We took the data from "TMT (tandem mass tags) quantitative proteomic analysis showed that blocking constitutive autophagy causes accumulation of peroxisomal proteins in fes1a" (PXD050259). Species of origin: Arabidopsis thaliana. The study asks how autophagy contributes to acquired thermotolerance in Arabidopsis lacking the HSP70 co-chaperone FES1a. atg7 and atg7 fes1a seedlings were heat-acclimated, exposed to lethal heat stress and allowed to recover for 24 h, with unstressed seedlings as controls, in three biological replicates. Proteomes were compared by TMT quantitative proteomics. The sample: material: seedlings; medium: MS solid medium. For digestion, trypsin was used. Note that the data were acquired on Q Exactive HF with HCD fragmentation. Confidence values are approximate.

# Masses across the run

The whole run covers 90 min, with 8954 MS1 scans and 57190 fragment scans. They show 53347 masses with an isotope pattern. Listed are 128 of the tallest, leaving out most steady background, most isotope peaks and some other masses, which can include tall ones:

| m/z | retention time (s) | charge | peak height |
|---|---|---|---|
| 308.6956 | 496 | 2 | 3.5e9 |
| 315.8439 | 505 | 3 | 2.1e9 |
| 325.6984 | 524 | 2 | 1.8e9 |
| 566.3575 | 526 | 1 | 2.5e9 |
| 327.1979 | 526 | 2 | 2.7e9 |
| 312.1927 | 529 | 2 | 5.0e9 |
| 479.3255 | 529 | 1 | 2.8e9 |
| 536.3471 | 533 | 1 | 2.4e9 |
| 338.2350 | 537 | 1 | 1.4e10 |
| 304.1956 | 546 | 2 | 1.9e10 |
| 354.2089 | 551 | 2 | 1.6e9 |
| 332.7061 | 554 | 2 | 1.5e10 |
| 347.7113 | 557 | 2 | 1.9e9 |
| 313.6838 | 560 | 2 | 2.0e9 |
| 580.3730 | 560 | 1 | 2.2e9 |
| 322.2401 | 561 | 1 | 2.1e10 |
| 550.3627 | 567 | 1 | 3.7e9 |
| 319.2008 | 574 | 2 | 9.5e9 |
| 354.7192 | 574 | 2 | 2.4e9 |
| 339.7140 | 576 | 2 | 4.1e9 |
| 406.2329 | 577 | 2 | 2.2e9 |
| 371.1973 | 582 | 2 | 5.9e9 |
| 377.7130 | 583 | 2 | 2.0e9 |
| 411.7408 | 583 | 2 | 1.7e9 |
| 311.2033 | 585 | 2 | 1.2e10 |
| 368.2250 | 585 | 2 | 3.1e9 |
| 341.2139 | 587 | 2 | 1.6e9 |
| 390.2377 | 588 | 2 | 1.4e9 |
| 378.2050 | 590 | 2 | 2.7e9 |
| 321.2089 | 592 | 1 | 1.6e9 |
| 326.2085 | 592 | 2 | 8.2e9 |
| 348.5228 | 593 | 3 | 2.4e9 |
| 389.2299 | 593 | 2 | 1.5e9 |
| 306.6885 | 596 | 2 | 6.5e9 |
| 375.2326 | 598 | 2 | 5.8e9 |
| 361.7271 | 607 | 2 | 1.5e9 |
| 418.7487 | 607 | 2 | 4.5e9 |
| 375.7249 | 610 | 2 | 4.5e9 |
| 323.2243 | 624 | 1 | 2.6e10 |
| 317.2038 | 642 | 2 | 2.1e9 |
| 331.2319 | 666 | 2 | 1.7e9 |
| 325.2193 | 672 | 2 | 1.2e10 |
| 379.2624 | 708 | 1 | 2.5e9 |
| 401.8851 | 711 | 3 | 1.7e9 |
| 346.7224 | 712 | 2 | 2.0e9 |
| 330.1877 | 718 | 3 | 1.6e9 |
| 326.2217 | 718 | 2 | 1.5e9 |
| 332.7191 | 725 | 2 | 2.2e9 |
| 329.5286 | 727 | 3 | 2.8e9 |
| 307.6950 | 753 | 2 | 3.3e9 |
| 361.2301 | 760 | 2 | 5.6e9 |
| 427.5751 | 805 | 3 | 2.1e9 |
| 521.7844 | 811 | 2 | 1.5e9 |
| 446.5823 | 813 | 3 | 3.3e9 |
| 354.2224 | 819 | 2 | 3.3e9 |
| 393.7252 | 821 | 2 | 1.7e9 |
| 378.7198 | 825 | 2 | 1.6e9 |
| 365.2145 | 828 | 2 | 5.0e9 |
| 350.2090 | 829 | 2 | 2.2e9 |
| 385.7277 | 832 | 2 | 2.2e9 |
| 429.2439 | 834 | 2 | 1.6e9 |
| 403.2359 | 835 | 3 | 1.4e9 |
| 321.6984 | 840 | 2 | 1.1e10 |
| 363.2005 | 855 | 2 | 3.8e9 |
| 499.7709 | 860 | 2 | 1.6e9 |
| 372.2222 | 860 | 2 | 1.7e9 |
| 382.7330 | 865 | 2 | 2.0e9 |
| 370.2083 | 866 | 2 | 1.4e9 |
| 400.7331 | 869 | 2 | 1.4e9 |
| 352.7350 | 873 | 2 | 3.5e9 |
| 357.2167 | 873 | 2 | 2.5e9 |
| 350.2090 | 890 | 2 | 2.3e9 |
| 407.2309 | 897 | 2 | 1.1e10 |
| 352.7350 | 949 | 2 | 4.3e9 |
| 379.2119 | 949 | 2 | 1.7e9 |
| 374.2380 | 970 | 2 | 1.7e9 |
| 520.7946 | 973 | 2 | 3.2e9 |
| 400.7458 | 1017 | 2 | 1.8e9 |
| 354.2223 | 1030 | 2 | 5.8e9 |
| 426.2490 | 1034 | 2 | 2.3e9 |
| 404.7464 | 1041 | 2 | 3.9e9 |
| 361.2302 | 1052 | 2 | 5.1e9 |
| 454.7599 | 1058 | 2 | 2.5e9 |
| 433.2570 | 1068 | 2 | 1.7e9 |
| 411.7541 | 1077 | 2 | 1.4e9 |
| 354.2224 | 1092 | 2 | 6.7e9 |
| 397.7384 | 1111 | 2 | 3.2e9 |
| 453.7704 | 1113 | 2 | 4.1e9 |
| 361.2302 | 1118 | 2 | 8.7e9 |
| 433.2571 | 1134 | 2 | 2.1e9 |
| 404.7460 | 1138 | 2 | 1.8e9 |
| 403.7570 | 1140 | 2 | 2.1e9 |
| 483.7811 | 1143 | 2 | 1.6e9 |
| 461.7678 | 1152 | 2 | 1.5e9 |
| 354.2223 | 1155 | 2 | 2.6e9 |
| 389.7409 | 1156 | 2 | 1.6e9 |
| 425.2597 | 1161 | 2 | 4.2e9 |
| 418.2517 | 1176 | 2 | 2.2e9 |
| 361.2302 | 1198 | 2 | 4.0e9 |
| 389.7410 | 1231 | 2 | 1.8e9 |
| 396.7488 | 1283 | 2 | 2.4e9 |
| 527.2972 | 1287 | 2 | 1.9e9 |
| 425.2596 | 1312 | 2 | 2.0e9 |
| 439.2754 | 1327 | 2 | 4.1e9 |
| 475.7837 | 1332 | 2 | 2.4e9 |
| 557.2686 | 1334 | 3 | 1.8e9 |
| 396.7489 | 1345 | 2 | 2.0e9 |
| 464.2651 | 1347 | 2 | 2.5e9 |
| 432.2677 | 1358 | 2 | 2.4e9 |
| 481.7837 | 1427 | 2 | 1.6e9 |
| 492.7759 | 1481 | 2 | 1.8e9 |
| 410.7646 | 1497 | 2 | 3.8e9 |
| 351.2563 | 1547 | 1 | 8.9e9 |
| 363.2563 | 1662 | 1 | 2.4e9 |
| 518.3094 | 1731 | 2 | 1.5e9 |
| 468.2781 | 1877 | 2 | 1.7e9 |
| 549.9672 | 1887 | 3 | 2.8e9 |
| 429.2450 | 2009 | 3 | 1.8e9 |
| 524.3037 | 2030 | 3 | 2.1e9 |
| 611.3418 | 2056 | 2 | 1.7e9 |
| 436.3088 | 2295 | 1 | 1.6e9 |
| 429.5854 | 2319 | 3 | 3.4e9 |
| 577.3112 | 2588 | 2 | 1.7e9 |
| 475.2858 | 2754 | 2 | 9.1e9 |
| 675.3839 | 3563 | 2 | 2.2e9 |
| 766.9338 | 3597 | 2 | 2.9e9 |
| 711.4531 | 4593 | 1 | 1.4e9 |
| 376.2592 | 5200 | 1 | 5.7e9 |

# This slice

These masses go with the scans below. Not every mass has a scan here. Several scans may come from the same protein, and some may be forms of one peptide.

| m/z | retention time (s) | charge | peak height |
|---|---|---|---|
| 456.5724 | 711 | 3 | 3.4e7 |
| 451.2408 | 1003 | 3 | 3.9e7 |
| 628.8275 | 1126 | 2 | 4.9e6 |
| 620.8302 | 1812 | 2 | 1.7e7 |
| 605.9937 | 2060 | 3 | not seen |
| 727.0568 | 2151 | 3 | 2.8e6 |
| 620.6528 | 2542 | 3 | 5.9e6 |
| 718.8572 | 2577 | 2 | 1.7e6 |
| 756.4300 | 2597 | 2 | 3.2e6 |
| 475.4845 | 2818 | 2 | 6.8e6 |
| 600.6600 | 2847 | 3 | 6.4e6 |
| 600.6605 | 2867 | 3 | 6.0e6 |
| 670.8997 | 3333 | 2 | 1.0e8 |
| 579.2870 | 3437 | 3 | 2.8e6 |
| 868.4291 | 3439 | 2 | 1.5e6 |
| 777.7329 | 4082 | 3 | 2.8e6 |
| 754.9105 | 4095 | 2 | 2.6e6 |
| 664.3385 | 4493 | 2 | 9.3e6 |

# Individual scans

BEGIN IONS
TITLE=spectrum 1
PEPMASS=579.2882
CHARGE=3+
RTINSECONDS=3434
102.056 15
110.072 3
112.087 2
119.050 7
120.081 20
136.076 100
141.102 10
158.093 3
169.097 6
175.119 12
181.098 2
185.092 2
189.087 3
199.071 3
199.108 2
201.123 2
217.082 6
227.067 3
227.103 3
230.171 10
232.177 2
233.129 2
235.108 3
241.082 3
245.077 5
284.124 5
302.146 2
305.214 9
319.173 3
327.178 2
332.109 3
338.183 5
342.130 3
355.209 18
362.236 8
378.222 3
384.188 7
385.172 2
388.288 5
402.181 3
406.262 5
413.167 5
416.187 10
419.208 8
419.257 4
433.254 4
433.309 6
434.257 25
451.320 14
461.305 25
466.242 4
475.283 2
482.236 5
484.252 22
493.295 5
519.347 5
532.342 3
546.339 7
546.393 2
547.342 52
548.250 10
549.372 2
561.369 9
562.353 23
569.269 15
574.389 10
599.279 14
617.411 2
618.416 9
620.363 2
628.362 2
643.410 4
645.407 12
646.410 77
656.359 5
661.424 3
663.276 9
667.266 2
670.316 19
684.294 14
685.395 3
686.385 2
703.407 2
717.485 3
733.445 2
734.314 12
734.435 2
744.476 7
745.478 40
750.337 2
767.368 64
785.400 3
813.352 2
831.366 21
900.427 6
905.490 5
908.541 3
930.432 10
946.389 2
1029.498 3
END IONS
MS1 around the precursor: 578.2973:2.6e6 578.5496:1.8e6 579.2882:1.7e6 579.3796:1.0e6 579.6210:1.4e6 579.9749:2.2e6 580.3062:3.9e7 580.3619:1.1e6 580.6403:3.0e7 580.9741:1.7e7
Assigned peaks: 175.119 (y1 +R) | 319.173 (y3 +GS) | 482.236 (y4 +Y) | 569.269 (y5 +S) | 684.294 (y6 +N(deam)) | 831.366 (y7 +F) | 416.187 (y7++) | 946.389 (y8 +D) | 362.236 (b1 +(tmtpro)-G) | 461.305 (b2 +V) | 574.389 (b3 +I) | 661.424 (b4 +S) | 905.490 (b6 +ED) | 158.093 (y1-NH3) | 302.146 (y3-NH3) | 667.266 (y6-NH3) | 813.352 (y7-H2O) | 643.410 (b4-H2O) | 433.309 (a2) | 546.393 (a3) | 332.109 (SED internal) | 102.056 (E immonium) | 112.087 (R-NH3 immonium) | 120.081 (F immonium) | 136.076 (Y immonium) | 305.214 (whole tag)
Candidate sequences:
1. (tmtpro)-GVISEDFN(deam)SYGSR: near certain, 99%

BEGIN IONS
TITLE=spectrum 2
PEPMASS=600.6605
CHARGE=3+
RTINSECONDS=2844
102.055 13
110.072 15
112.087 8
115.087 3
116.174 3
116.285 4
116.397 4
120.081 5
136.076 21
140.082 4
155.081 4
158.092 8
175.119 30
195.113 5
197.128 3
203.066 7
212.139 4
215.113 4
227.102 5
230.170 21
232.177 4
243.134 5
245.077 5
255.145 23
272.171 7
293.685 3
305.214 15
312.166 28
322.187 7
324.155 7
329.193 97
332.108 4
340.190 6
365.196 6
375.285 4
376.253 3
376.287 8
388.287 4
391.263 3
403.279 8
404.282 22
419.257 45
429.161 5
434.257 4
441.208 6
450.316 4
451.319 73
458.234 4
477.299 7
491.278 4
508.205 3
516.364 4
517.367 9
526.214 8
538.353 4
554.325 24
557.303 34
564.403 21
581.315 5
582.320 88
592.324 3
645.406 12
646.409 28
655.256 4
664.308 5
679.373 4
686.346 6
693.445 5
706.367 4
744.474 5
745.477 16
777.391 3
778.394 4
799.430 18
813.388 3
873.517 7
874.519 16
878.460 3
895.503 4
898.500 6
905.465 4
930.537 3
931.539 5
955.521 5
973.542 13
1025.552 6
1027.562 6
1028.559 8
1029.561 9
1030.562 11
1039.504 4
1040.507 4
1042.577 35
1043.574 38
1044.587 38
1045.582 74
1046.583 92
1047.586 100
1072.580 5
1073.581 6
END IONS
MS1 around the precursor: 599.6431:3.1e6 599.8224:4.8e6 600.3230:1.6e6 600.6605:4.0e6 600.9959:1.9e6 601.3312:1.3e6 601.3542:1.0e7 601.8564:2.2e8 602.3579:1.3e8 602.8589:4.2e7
Assigned peaks: 451.319 (y1 +K(tmtpro)) | 564.403 (y2 +I) | 693.445 (y3 +E) | 895.503 (y5 +SD) | 419.257 (b1 +(tmtpro)-N) | 582.320 (b2 +Y) | 679.373 (b3 +P) | 905.465 (b5 +PE) | 391.263 (a1) | 554.325 (a2) | 324.155 (PPE internal) | 332.108 (ESD internal) | 429.161 (PESD internal) | 526.214 (PPESD internal) | 655.256 (PPESDE internal) | 102.055 (E immonium) | 136.076 (Y immonium) | 305.214 (whole tag)
Candidate sequences:
1. (tmtpro)-NYPPESDEIK(tmtpro): near certain, 99%

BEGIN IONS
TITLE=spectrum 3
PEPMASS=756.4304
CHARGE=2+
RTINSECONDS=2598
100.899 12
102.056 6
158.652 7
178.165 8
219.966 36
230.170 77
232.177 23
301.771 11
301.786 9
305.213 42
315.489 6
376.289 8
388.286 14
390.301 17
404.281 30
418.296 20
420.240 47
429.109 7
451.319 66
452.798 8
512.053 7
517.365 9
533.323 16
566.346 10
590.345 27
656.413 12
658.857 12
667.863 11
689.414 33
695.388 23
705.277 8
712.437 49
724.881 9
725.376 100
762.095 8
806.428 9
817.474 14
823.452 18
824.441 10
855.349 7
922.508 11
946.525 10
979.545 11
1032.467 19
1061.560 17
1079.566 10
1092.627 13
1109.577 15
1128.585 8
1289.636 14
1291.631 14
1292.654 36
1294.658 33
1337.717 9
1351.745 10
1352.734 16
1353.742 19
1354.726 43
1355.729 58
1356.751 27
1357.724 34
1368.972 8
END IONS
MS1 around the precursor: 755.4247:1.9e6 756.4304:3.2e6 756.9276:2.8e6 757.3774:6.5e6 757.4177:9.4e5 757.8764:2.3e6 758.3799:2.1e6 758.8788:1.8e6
Assigned peaks: 451.319 (y1 +K(tmtpro)) | 566.346 (y2 +D) | 695.388 (y3 +E) | 823.452 (y4 +Q) | 922.508 (y5 +V) | 979.545 (y6 +G) | 1092.627 (y7 +L) | 420.240 (b1 +(tmtpro)-D) | 533.323 (b2 +L) | 590.345 (b3 +G) | 689.414 (b4 +V) | 817.474 (b5 +Q) | 946.525 (b6 +E) | 806.428 (y4-NH3) | 102.056 (E immonium) | 305.213 (whole tag)
Candidate sequences:
1. (tmtpro)-DLGVQEDK(tmtpro): near certain, 99%

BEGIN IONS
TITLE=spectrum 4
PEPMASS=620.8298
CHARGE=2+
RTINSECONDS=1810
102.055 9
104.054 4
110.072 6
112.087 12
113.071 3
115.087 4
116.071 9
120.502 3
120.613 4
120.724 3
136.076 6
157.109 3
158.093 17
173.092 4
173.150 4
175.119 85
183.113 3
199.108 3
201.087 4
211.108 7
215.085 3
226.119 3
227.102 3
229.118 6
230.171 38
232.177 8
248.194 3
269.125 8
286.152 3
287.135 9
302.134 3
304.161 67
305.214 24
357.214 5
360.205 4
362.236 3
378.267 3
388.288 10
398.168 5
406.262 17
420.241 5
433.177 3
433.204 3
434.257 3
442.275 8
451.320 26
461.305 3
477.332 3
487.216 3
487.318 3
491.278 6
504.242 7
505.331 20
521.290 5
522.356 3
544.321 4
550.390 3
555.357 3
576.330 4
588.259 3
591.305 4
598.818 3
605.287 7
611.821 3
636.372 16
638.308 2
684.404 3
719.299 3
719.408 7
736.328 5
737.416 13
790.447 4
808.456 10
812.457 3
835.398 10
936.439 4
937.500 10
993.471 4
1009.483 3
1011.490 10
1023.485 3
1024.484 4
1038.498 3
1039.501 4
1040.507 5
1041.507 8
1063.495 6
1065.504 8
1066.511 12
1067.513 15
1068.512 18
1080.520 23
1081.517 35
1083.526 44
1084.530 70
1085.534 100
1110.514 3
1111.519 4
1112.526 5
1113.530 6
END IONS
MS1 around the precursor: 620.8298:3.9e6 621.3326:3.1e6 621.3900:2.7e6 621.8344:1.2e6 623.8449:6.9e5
Assigned peaks: 175.119 (y1 +R) | 304.161 (y2 +E) | 433.204 (y3 +E) | 504.242 (y4 +A) | 605.287 (y5 +T) | 736.328 (y6 +M) | 835.398 (y7 +V) | 406.262 (b1 +(tmtpro)-T) | 505.331 (b2 +V) | 636.372 (b3 +M) | 737.416 (b4 +T) | 808.456 (b5 +A) | 937.500 (b6 +E) | 157.109 (y1-H2O) | 158.093 (y1-NH3) | 286.152 (y2-H2O) | 287.135 (y2-NH3) | 487.216 (y4-NH3) | 588.259 (y5-NH3) | 719.299 (y6-NH3) | 487.318 (b2-H2O) | 719.408 (b4-H2O) | 790.447 (b5-H2O) | 378.267 (a1) | 477.332 (a2) | 611.821 (parent-H2O++) | 302.134 (TAE internal) | 433.177 (MTAE internal) | 102.055 (E immonium) | 104.054 (M immonium) | 112.087 (R-NH3 immonium) | 305.214 (whole tag)
Candidate sequences:
1. (tmtpro)-TVMTAEER: near certain, 99%

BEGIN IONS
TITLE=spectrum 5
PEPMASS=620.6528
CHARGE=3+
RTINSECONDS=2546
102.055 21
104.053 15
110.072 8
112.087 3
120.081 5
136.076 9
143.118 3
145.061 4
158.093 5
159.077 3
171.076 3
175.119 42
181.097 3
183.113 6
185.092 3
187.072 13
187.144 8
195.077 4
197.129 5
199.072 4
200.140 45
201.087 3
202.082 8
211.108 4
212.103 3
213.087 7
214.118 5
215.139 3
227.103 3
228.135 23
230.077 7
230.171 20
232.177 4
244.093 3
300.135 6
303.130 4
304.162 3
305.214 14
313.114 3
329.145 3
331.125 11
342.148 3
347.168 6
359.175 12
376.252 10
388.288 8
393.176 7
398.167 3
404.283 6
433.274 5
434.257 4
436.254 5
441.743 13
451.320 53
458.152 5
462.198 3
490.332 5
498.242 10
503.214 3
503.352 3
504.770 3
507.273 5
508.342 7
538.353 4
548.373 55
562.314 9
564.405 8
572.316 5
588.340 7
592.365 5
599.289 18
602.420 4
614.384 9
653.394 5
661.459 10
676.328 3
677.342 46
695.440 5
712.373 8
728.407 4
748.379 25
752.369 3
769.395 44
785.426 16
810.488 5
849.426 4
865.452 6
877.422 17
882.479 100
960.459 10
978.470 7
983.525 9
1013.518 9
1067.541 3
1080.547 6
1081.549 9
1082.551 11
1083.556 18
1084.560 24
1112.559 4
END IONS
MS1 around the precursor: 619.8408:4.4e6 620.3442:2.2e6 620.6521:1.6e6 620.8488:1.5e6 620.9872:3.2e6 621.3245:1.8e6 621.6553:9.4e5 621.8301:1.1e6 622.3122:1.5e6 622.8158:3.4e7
Assigned peaks: 175.119 (y1 +R) | 304.162 (y2 +E) | 498.242 (y4 +GH) | 599.289 (y5 +T) | 712.373 (y6 +L) | 769.395 (y7 +G) | 882.479 (y8 +L) | 441.743 (y8++) | 983.525 (y9 +T) | 1112.559 (y10 +E) | 376.252 (b1 +(tmtpro)-A) | 433.274 (b2 +G) | 562.314 (b3 +E) | 677.342 (b4 +D) | 748.379 (b5 +A) | 877.422 (b6 +E) | 978.470 (b7 +T) | 158.093 (y1-NH3) | 752.369 (y7-NH3) | 865.452 (y8-NH3) | 960.459 (b7-H2O) | 849.426 (a6) | 102.055 (E immonium) | 110.072 (H immonium) | 112.087 (R-NH3 immonium) | 305.214 (whole tag)
Candidate sequences:
1. (tmtpro)-AGEDAETLGLTGHER: near certain, 99%

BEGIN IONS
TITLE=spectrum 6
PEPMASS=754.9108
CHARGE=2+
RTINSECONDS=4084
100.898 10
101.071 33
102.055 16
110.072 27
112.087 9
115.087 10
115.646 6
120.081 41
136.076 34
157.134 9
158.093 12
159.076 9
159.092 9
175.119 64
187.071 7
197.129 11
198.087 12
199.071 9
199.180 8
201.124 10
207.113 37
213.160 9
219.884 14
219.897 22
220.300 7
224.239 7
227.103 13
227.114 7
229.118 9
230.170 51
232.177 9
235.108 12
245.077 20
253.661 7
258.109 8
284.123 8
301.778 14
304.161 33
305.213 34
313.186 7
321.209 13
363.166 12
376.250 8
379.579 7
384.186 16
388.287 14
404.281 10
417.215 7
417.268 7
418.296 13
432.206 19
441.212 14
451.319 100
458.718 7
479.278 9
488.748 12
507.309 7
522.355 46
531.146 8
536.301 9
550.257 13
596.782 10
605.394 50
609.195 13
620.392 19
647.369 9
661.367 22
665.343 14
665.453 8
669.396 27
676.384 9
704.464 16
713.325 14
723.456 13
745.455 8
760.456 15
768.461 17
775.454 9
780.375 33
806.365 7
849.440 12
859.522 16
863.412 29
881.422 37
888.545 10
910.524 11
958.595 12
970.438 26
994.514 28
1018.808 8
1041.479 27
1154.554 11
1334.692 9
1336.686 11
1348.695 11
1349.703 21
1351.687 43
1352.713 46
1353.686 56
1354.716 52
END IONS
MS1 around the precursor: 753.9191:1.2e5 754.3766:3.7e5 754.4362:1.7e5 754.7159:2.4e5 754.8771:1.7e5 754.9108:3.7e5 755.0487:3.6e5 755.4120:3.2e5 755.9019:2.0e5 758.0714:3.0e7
Assigned peaks: none made
Candidate sequences: unknown

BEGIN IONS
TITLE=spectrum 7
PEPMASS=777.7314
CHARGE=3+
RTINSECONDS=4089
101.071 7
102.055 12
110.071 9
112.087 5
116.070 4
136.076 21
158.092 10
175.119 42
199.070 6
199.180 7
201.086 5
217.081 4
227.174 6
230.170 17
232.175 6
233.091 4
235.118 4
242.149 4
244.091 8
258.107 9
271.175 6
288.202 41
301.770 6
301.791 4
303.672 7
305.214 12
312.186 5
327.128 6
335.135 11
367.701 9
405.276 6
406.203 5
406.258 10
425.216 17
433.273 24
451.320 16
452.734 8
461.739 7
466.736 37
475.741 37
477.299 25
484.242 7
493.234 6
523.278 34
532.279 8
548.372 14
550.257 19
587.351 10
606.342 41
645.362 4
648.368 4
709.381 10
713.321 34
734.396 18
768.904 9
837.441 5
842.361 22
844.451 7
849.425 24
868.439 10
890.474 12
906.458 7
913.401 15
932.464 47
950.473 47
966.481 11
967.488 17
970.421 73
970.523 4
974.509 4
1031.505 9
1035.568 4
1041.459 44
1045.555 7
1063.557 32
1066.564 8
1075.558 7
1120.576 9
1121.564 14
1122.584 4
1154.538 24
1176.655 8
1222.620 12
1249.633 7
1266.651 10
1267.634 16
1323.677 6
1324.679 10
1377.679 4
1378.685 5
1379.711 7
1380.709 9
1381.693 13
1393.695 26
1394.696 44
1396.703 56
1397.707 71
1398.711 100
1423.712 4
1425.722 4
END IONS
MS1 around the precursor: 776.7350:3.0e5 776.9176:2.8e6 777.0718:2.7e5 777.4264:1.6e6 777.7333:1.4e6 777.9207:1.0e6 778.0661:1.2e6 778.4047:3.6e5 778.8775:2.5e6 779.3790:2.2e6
Assigned peaks: 175.119 (y1 +R) | 406.203 (y4 +GSS) | 493.234 (y5 +S) | 550.257 (y6 +G) | 713.321 (y7 +Y) | 842.361 (y8 +E) | 913.401 (y9 +A) | 970.421 (y10 +G) | 1041.459 (y11 +A) | 1154.538 (y12 +L) | 1267.634 (y13 +I) | 1380.709 (y14 +I) | 406.258 (b1 +(tmtpro)-T) | 477.299 (b2 +A) | 606.342 (b3 +E) | 734.396 (b4 +Q) | 849.425 (b5 +D) | 950.473 (b6 +T) | 1063.557 (b7 +I) | 158.092 (y1-NH3) | 932.464 (b6-H2O) | 1045.555 (b7-H2O) | 1035.568 (a7) | 242.149 (LAG internal) | 258.107 (GAE internal) | 101.071 (Q immonium) | 102.055 (E immonium) | 112.087 (R-NH3 immonium) | 136.076 (Y immonium) | 305.214 (whole tag)
Candidate sequences:
1. (tmtpro)-TAEQDTIILAGAEYGSGSSR with an M+1 precursor: near certain, 99%

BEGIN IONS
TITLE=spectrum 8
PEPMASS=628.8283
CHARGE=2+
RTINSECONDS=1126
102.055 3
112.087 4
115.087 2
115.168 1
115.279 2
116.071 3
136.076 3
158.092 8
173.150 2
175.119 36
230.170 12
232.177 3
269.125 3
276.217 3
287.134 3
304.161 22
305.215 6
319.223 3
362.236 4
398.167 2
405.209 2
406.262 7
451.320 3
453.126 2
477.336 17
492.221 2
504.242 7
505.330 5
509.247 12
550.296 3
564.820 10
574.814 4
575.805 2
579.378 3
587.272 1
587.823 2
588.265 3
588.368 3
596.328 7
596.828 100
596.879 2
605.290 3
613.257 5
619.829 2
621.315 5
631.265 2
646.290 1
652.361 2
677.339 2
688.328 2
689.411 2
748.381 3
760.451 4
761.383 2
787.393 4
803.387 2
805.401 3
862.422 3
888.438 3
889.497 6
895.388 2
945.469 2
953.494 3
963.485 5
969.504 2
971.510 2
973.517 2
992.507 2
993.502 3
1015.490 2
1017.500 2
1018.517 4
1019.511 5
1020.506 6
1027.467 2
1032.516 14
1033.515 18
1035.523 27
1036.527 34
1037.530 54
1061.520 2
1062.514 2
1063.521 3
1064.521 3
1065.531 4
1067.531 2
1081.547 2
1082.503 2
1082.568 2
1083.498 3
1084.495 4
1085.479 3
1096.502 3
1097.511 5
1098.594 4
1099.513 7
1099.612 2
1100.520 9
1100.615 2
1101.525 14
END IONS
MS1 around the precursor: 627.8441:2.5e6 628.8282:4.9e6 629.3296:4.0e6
Relative to scan 4, this peptide measures about 16.00 Da heavier. The peaks in common include that scan's b1, b2, y1, y2, y4 and y5. Shifted by that mass: scan 4's b3 to 652.361, b6 to 953.494.
Assigned peaks: 175.119 (y1 +R) | 304.161 (y2 +E) | 504.242 (y4 +AE) | 605.290 (y5 +T) | 406.262 (b1 +(tmtpro)-T) | 505.330 (b2 +V) | 652.361 (b3 +M(ox)) | 953.494 (b6 +TAE) | 158.092 (y1-NH3) | 287.134 (y2-NH3) | 588.265 (y5-NH3) | 688.328 (y6-CH4SO) | 787.393 (y7-CH4SO) | 588.368 (b3-CH4SO) | 689.411 (b4-CH4SO) | 760.451 (b5-CH4SO) | 889.497 (b6-CH4SO) | 1064.521 (b7-H2O) | 477.336 (a2) | 596.828 (parent-CH4SO++) | 102.055 (E immonium) | 112.087 (R-NH3 immonium) | 305.215 (whole tag) | 1065.531 (b7-H2O iso1)
Candidate sequences:
1. (tmtpro)-TVM(ox)TAEER: near certain, 99%

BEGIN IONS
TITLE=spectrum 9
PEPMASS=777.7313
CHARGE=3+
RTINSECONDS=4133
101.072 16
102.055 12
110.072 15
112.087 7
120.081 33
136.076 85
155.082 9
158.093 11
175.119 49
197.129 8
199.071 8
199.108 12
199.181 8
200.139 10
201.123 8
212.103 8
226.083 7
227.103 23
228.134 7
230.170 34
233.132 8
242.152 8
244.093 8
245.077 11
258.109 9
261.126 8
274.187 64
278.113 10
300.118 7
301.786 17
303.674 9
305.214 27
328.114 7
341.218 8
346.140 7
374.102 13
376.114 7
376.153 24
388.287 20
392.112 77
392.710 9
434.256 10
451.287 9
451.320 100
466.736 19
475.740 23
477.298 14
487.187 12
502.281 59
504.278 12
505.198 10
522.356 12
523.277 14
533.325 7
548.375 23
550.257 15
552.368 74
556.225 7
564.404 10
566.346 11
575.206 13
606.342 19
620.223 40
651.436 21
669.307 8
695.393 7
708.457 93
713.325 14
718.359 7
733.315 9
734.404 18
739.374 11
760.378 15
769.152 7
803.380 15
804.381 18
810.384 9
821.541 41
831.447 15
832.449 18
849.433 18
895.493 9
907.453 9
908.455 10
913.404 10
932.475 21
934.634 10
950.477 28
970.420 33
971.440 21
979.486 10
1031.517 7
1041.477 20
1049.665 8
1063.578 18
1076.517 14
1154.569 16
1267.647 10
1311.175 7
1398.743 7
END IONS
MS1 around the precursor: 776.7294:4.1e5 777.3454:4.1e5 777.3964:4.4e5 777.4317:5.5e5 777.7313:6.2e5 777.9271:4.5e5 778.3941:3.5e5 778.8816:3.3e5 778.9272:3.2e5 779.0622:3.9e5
Assigned peaks: 175.119 (y1 +R) | 550.257 (y6) | 713.325 (y7 +Y) | 913.404 (y9 +AE) | 970.420 (y10 +G) | 1041.477 (y11 +A) | 1267.647 (y13 +IL) | 477.298 (b2 +(tmtpro)-TA) | 606.342 (b3 +E) | 734.404 (b4 +Q) | 849.433 (b5 +D) | 950.477 (b6 +T) | 1063.578 (b7 +I) | 158.093 (y1-NH3) | 932.475 (b6-H2O) | 242.152 (LAG internal) | 258.109 (GAE internal) | 101.072 (Q immonium) | 102.055 (E immonium) | 112.087 (R-NH3 immonium) | 136.076 (Y immonium) | 305.214 (whole tag)
Candidate sequences:
1. (tmtpro)-TAEQDTIILAGAEYGSGSSR with an M+1 precursor: near certain, 99%

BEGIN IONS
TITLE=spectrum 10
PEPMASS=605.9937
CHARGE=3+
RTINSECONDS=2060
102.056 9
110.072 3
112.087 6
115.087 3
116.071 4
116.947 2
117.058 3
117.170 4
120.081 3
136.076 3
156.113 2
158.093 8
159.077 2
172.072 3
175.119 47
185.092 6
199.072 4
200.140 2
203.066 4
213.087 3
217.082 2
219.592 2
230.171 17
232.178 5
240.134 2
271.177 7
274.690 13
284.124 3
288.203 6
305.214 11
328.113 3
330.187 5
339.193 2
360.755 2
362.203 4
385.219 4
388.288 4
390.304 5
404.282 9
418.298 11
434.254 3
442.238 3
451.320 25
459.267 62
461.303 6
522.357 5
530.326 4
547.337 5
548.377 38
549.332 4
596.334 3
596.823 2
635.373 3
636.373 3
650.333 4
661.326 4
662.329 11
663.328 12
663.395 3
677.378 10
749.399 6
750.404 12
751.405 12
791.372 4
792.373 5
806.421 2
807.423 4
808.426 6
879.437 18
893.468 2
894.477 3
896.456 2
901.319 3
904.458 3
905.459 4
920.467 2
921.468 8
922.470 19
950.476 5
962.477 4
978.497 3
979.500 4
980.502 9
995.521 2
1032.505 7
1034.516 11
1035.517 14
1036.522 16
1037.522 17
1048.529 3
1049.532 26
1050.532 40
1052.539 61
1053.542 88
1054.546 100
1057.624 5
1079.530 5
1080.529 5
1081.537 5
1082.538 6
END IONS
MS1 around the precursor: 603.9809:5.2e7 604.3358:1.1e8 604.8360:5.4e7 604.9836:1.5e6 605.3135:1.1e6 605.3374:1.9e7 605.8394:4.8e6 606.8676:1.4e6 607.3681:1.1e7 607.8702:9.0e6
Assigned peaks: 451.320 (y1 +K(tmtpro)) | 548.377 (y2 +P) | 274.690 (y2++) | 663.395 (y3 +D) | 404.282 (b1 +(tmtpro)-V) | 461.303 (b2 +G) | 677.378 (b4 +SE) | 879.437 (b6 +SD) | 950.476 (b7 +A) | 530.326 (b3-H2O) | 102.056 (E immonium) | 305.214 (whole tag)
Candidate sequences:
1. (tmtpro)-VGSESDATTDPK(tmtpro) with an M+1 precursor: very likely, 90%

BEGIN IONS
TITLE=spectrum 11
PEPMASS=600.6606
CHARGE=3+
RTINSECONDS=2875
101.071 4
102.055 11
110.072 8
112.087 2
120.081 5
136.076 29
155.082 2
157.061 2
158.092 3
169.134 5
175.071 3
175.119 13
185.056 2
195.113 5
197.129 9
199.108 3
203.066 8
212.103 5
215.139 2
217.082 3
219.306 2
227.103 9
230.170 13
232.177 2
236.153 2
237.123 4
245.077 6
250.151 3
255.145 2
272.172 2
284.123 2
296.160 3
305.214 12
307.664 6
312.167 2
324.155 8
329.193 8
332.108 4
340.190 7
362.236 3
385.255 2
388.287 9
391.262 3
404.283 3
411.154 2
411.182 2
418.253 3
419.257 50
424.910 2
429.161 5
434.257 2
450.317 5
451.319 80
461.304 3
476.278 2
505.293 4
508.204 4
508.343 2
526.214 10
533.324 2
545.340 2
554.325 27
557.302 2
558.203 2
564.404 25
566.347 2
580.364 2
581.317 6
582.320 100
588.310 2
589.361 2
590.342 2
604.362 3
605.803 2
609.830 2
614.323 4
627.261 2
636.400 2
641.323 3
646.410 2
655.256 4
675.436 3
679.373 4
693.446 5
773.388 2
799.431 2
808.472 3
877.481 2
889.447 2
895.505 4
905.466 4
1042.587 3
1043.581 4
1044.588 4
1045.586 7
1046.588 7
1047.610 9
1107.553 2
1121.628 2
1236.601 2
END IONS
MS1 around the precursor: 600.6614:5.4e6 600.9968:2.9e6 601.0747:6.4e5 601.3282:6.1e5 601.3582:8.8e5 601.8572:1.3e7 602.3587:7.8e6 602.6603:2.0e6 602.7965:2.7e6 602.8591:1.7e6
The same precursor as scan 2. The peaks in common include that scan's b1, b2, b3, b5, y1, y2, y3 and y5.
Assigned peaks: 451.319 (y1 +K(tmtpro)) | 564.404 (y2 +I) | 693.446 (y3 +E) | 808.472 (y4 +D) | 895.505 (y5 +S) | 609.830 (y8++ +PPE) | 419.257 (b1 +(tmtpro)-N) | 582.320 (b2 +Y) | 679.373 (b3 +P) | 905.466 (b5 +PE) | 675.436 (y3-H2O) | 391.262 (a1) | 554.325 (a2) | 175.071 (SD-CO internal) | 185.056 (SD-H2O internal) | 195.113 (PP internal) | 199.108 (PE-CO internal) | 203.066 (SD internal) | 217.082 (ES internal) | 227.103 (PE internal) | 245.077 (DE internal) | 324.155 (PPE internal) | 332.108 (ESD internal) | 429.161 (PESD internal) | 526.214 (PPESD internal) | 558.203 (PESDE internal) | 655.256 (PPESDE internal) | 102.055 (E immonium) | 136.076 (Y immonium) | 305.214 (whole tag)
Candidate sequences:
1. (tmtpro)-NYPPESDEIK(tmtpro): near certain, 99%

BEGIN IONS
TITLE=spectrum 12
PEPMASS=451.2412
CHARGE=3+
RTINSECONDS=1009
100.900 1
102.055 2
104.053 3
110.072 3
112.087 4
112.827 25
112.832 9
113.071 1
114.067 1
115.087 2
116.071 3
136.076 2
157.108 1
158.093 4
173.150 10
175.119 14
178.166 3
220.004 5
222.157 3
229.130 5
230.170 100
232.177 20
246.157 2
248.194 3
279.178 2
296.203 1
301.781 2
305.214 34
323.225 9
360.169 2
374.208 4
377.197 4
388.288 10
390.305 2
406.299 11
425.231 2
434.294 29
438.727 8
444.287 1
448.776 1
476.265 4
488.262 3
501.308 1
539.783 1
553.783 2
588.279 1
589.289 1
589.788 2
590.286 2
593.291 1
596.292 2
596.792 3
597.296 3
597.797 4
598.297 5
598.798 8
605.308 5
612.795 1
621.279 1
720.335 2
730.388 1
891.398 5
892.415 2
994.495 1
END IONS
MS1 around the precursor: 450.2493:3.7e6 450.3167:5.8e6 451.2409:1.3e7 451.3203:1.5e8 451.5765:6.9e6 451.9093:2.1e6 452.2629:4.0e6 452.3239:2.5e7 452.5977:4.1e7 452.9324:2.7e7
Assigned peaks: 175.119 (y1 +R) | 246.157 (y2 +A) | 377.197 (y3 +M) | 476.265 (y4 +V) | 605.308 (y5 +E) | 720.335 (y6 +D) | 891.398 (y8 +GN) | 374.208 (b4++) | 438.727 (b5++ +E) | 488.262 (b6++ +V) | 553.783 (b7++ +M) | 157.108 (y1-H2O) | 158.093 (y1-NH3) | 229.130 (y2-NH3) | 360.169 (y3-NH3) | 588.279 (y5-NH3) | 501.308 (b2-NH3) | 730.388 (b4-NH3) | 102.055 (E immonium) | 104.053 (M immonium) | 112.087 (R-NH3 immonium) | 305.214 (whole tag)
Candidate sequences:
1. (tmtpro)-RGNDEVMAR: near certain, 99%

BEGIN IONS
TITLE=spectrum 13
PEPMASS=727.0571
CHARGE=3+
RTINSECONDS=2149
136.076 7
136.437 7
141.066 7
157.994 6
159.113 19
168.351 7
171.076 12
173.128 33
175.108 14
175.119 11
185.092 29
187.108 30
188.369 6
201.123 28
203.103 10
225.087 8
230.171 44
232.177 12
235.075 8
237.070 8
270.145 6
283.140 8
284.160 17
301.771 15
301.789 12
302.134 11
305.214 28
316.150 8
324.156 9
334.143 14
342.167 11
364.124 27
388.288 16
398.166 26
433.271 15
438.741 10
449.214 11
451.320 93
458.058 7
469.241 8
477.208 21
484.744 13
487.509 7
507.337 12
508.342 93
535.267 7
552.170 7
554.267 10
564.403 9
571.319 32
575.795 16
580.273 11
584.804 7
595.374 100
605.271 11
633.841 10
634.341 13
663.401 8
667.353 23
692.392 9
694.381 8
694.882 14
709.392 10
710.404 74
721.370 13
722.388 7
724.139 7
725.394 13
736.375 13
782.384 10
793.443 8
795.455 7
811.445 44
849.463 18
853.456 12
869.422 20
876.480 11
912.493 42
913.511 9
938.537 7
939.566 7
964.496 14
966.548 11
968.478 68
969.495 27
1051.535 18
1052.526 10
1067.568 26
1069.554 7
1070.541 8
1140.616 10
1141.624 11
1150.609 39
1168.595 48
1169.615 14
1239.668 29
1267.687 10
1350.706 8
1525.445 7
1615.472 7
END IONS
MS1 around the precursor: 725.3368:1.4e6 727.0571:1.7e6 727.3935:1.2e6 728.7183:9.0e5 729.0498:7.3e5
Assigned peaks: 451.320 (y1 +K(tmtpro)) | 508.342 (y2 +G) | 595.374 (y3 +S) | 710.404 (y4 +D) | 811.445 (y5 +T) | 912.493 (y6 +T) | 187.108 (b2 +VS) | 302.134 (b3 +D) | 571.319 (b5 +IR) | 725.394 (b7 +PG) | 853.456 (b8 +Q) | 968.478 (b9 +D) | 484.744 (b9++) | 1067.568 (b10 +V) | 1168.595 (b11 +T) | 584.804 (b11++) | 1267.687 (b12 +V) | 634.341 (b12++) | 692.392 (y4-H2O) | 793.443 (y5-H2O) | 575.795 (b11-H2O++) | 1350.706 (b13-H2O) | 159.113 (a2) | 1239.668 (a12) | 721.370 (parent-NH3+++) | 173.128 (VT-CO internal) | 175.108 (TT-CO internal) | 185.092 (TT-H2O internal) | 201.123 (VT internal) | 203.103 (TT internal) | 283.140 (PGQ internal) | 316.150 (SDI internal) | 398.166 (PGQD internal) | 305.214 (whole tag)
Candidate sequences:
1. VSDIRPGQDVTVTTDSGK(tmtpro): near certain, 99%

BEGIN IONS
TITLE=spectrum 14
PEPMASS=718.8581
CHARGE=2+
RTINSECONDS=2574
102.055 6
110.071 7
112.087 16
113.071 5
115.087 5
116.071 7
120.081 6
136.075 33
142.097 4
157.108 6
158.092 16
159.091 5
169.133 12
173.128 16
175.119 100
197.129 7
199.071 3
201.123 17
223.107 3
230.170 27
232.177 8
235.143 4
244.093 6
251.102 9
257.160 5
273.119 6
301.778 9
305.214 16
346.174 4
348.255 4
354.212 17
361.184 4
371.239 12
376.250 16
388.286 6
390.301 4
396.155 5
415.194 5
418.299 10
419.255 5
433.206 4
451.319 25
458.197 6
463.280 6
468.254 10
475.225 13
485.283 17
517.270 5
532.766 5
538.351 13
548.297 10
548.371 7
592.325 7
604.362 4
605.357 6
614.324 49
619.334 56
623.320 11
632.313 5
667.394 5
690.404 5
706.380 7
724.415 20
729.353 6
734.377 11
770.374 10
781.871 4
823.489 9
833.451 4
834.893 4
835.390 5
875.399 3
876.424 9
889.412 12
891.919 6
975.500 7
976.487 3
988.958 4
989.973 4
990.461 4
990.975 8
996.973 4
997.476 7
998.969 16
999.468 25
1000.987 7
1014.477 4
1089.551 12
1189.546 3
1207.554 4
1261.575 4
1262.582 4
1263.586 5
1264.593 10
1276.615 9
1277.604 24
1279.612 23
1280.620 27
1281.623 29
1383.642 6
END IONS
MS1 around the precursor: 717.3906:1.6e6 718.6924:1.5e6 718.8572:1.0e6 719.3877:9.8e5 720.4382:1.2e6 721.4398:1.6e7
Assigned peaks: 175.119 (y1 +R) | 361.184 (y3 +AD) | 475.225 (y4 +N) | 889.412 (y7 +WVE) | 419.255 (b1 +(tmtpro)-N) | 548.297 (b2 +E) | 734.377 (b3 +W) | 833.451 (b4 +V) | 1262.582 (b8) | 157.108 (y1-H2O) | 158.092 (y1-NH3) | 273.119 (y2-NH3) | 458.197 (y4-NH3) | 706.380 (a3) | 102.055 (E immonium) | 112.087 (R-NH3 immonium) | 159.091 (W immonium) | 305.214 (whole tag) | 1263.586 (b8 iso1)
Candidate sequences:
1. (tmtpro)-NEWVENADR: near certain, 99%

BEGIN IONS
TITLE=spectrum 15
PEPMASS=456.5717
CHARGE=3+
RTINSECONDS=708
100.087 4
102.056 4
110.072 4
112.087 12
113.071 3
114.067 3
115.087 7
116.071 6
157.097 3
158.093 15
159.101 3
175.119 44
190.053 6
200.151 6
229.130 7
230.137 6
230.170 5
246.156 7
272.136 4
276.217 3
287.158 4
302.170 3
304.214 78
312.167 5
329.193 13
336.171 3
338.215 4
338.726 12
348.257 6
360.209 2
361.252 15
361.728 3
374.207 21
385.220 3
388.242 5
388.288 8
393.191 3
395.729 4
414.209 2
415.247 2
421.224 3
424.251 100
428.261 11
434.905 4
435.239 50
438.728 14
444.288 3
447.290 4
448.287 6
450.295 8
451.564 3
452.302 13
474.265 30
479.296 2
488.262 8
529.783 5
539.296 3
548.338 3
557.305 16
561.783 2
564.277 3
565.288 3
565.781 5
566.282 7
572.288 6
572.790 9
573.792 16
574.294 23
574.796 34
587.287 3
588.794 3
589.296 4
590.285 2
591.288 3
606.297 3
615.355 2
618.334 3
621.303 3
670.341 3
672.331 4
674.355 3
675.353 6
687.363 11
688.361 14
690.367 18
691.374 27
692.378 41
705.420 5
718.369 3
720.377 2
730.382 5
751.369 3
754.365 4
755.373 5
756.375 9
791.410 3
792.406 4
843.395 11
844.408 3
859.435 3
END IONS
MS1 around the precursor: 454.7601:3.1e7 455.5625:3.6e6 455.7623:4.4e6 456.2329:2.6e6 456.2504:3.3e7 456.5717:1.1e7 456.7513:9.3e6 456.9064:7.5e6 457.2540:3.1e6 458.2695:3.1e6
Relative to scan 12, the neutral mass is about 15.99 Da heavier. Shared peaks include scan 12's b4++, b5++, b6++, y1 and y2. Moved by the same mass, divided by the ion's charge: scan 12's b7++ to 561.783, y3 to 393.191, y5 to 621.303.
Assigned peaks: 175.119 (y1 +R) | 246.156 (y2 +A) | 393.191 (y3 +M(ox)) | 621.303 (y5 +EV) | 374.207 (b4++) | 438.728 (b5++ +E) | 488.262 (b6++ +V) | 561.783 (b7++ +M(ox)) | 158.093 (y1-NH3) | 229.130 (y2-NH3) | 329.193 (y3-CH4SO) | 428.261 (y4-CH4SO) | 557.305 (y5-CH4SO) | 672.331 (y6-CH4SO) | 843.395 (y8-CH4SO) | 615.355 (b3-NH3) | 730.382 (b4-NH3) | 435.239 (parent-CH4SO+++) | 102.056 (E immonium) | 112.087 (R-NH3 immonium)
Candidate sequences:
1. (tmtpro)-RGNDEVM(ox)AR: very likely, 90%

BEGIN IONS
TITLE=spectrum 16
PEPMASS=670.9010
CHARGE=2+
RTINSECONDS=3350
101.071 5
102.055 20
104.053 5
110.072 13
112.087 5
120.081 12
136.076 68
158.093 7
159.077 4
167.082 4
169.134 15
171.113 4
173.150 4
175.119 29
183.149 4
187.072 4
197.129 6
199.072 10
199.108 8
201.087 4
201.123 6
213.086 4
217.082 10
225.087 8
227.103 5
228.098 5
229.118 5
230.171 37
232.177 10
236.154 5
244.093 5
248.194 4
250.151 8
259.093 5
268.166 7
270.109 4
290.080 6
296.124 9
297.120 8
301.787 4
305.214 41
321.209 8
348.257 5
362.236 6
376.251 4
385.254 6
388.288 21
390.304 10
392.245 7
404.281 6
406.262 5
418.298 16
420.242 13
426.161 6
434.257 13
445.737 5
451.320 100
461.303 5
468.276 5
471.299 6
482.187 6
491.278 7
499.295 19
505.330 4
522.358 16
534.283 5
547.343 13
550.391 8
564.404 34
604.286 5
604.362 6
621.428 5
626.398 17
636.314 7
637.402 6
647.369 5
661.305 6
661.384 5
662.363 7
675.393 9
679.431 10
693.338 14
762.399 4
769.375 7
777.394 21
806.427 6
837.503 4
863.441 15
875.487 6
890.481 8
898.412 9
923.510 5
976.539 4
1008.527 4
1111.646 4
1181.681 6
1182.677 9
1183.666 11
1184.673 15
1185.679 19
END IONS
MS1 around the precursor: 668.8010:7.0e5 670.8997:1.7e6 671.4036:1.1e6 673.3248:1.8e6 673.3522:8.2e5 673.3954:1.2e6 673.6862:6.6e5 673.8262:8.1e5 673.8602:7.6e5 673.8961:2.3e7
Assigned peaks: none made
Candidate sequences: unidentified

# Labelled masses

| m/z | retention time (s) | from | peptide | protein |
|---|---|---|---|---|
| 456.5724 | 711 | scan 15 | (tmtpro)-RGNDEVM(ox)AR | ACO2 |
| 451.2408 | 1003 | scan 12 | (tmtpro)-RGNDEVMAR | ACO2 |
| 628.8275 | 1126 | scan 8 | (tmtpro)-TVM(ox)TAEER | CCT1 |
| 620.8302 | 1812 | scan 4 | (tmtpro)-TVMTAEER | CCT1 |
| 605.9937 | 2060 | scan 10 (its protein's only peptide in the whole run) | (tmtpro)-VGSESDATTDPK(tmtpro) with an M+1 precursor | hypothetical protein (A0A7G2FB81) (rests on one peptide) |
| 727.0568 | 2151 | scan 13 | VSDIRPGQDVTVTTDSGK(tmtpro) | ACO2 |
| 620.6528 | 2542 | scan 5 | (tmtpro)-AGEDAETLGLTGHER | ACO2 |
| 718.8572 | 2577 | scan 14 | (tmtpro)-NEWVENADR | CCT1 |
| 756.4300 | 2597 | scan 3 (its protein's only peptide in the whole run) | (tmtpro)-DLGVQEDK(tmtpro) | LTPG1 (rests on one peptide) |
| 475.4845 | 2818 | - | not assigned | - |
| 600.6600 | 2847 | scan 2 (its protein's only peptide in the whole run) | (tmtpro)-NYPPESDEIK(tmtpro) | At5g35170 (rests on one peptide) |
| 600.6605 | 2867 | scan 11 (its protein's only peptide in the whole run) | (tmtpro)-NYPPESDEIK(tmtpro) | At5g35170 (rests on one peptide) |
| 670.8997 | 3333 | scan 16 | not assigned | - |
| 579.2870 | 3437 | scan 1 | (tmtpro)-GVISEDFN(deam)SYGSR | ACO2 |
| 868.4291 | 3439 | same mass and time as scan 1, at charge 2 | (tmtpro)-GVISEDFN(deam)SYGSR | ACO2 |
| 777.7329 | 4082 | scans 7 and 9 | (tmtpro)-TAEQDTIILAGAEYGSGSSR with an M+1 precursor | ACO2 |
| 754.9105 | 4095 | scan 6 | not assigned | - |
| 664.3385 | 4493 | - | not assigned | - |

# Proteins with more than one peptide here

- Scans 1, 5, 7, 9, 12, 13 and 15: 5 peptides of Aconitate hydratase 2, mitochondrial (ACO2, Q94A28). These scans cover residues 801-822, 863-882, 922-936 and 945-962 of its 995 residues.
- Scans 4, 8 and 14: 2 peptides of Choline-phosphate cytidylyltransferase 1 (CCT1, Q9ZV56). These scans cover residues 84-91 and 233-241 of its 332 residues.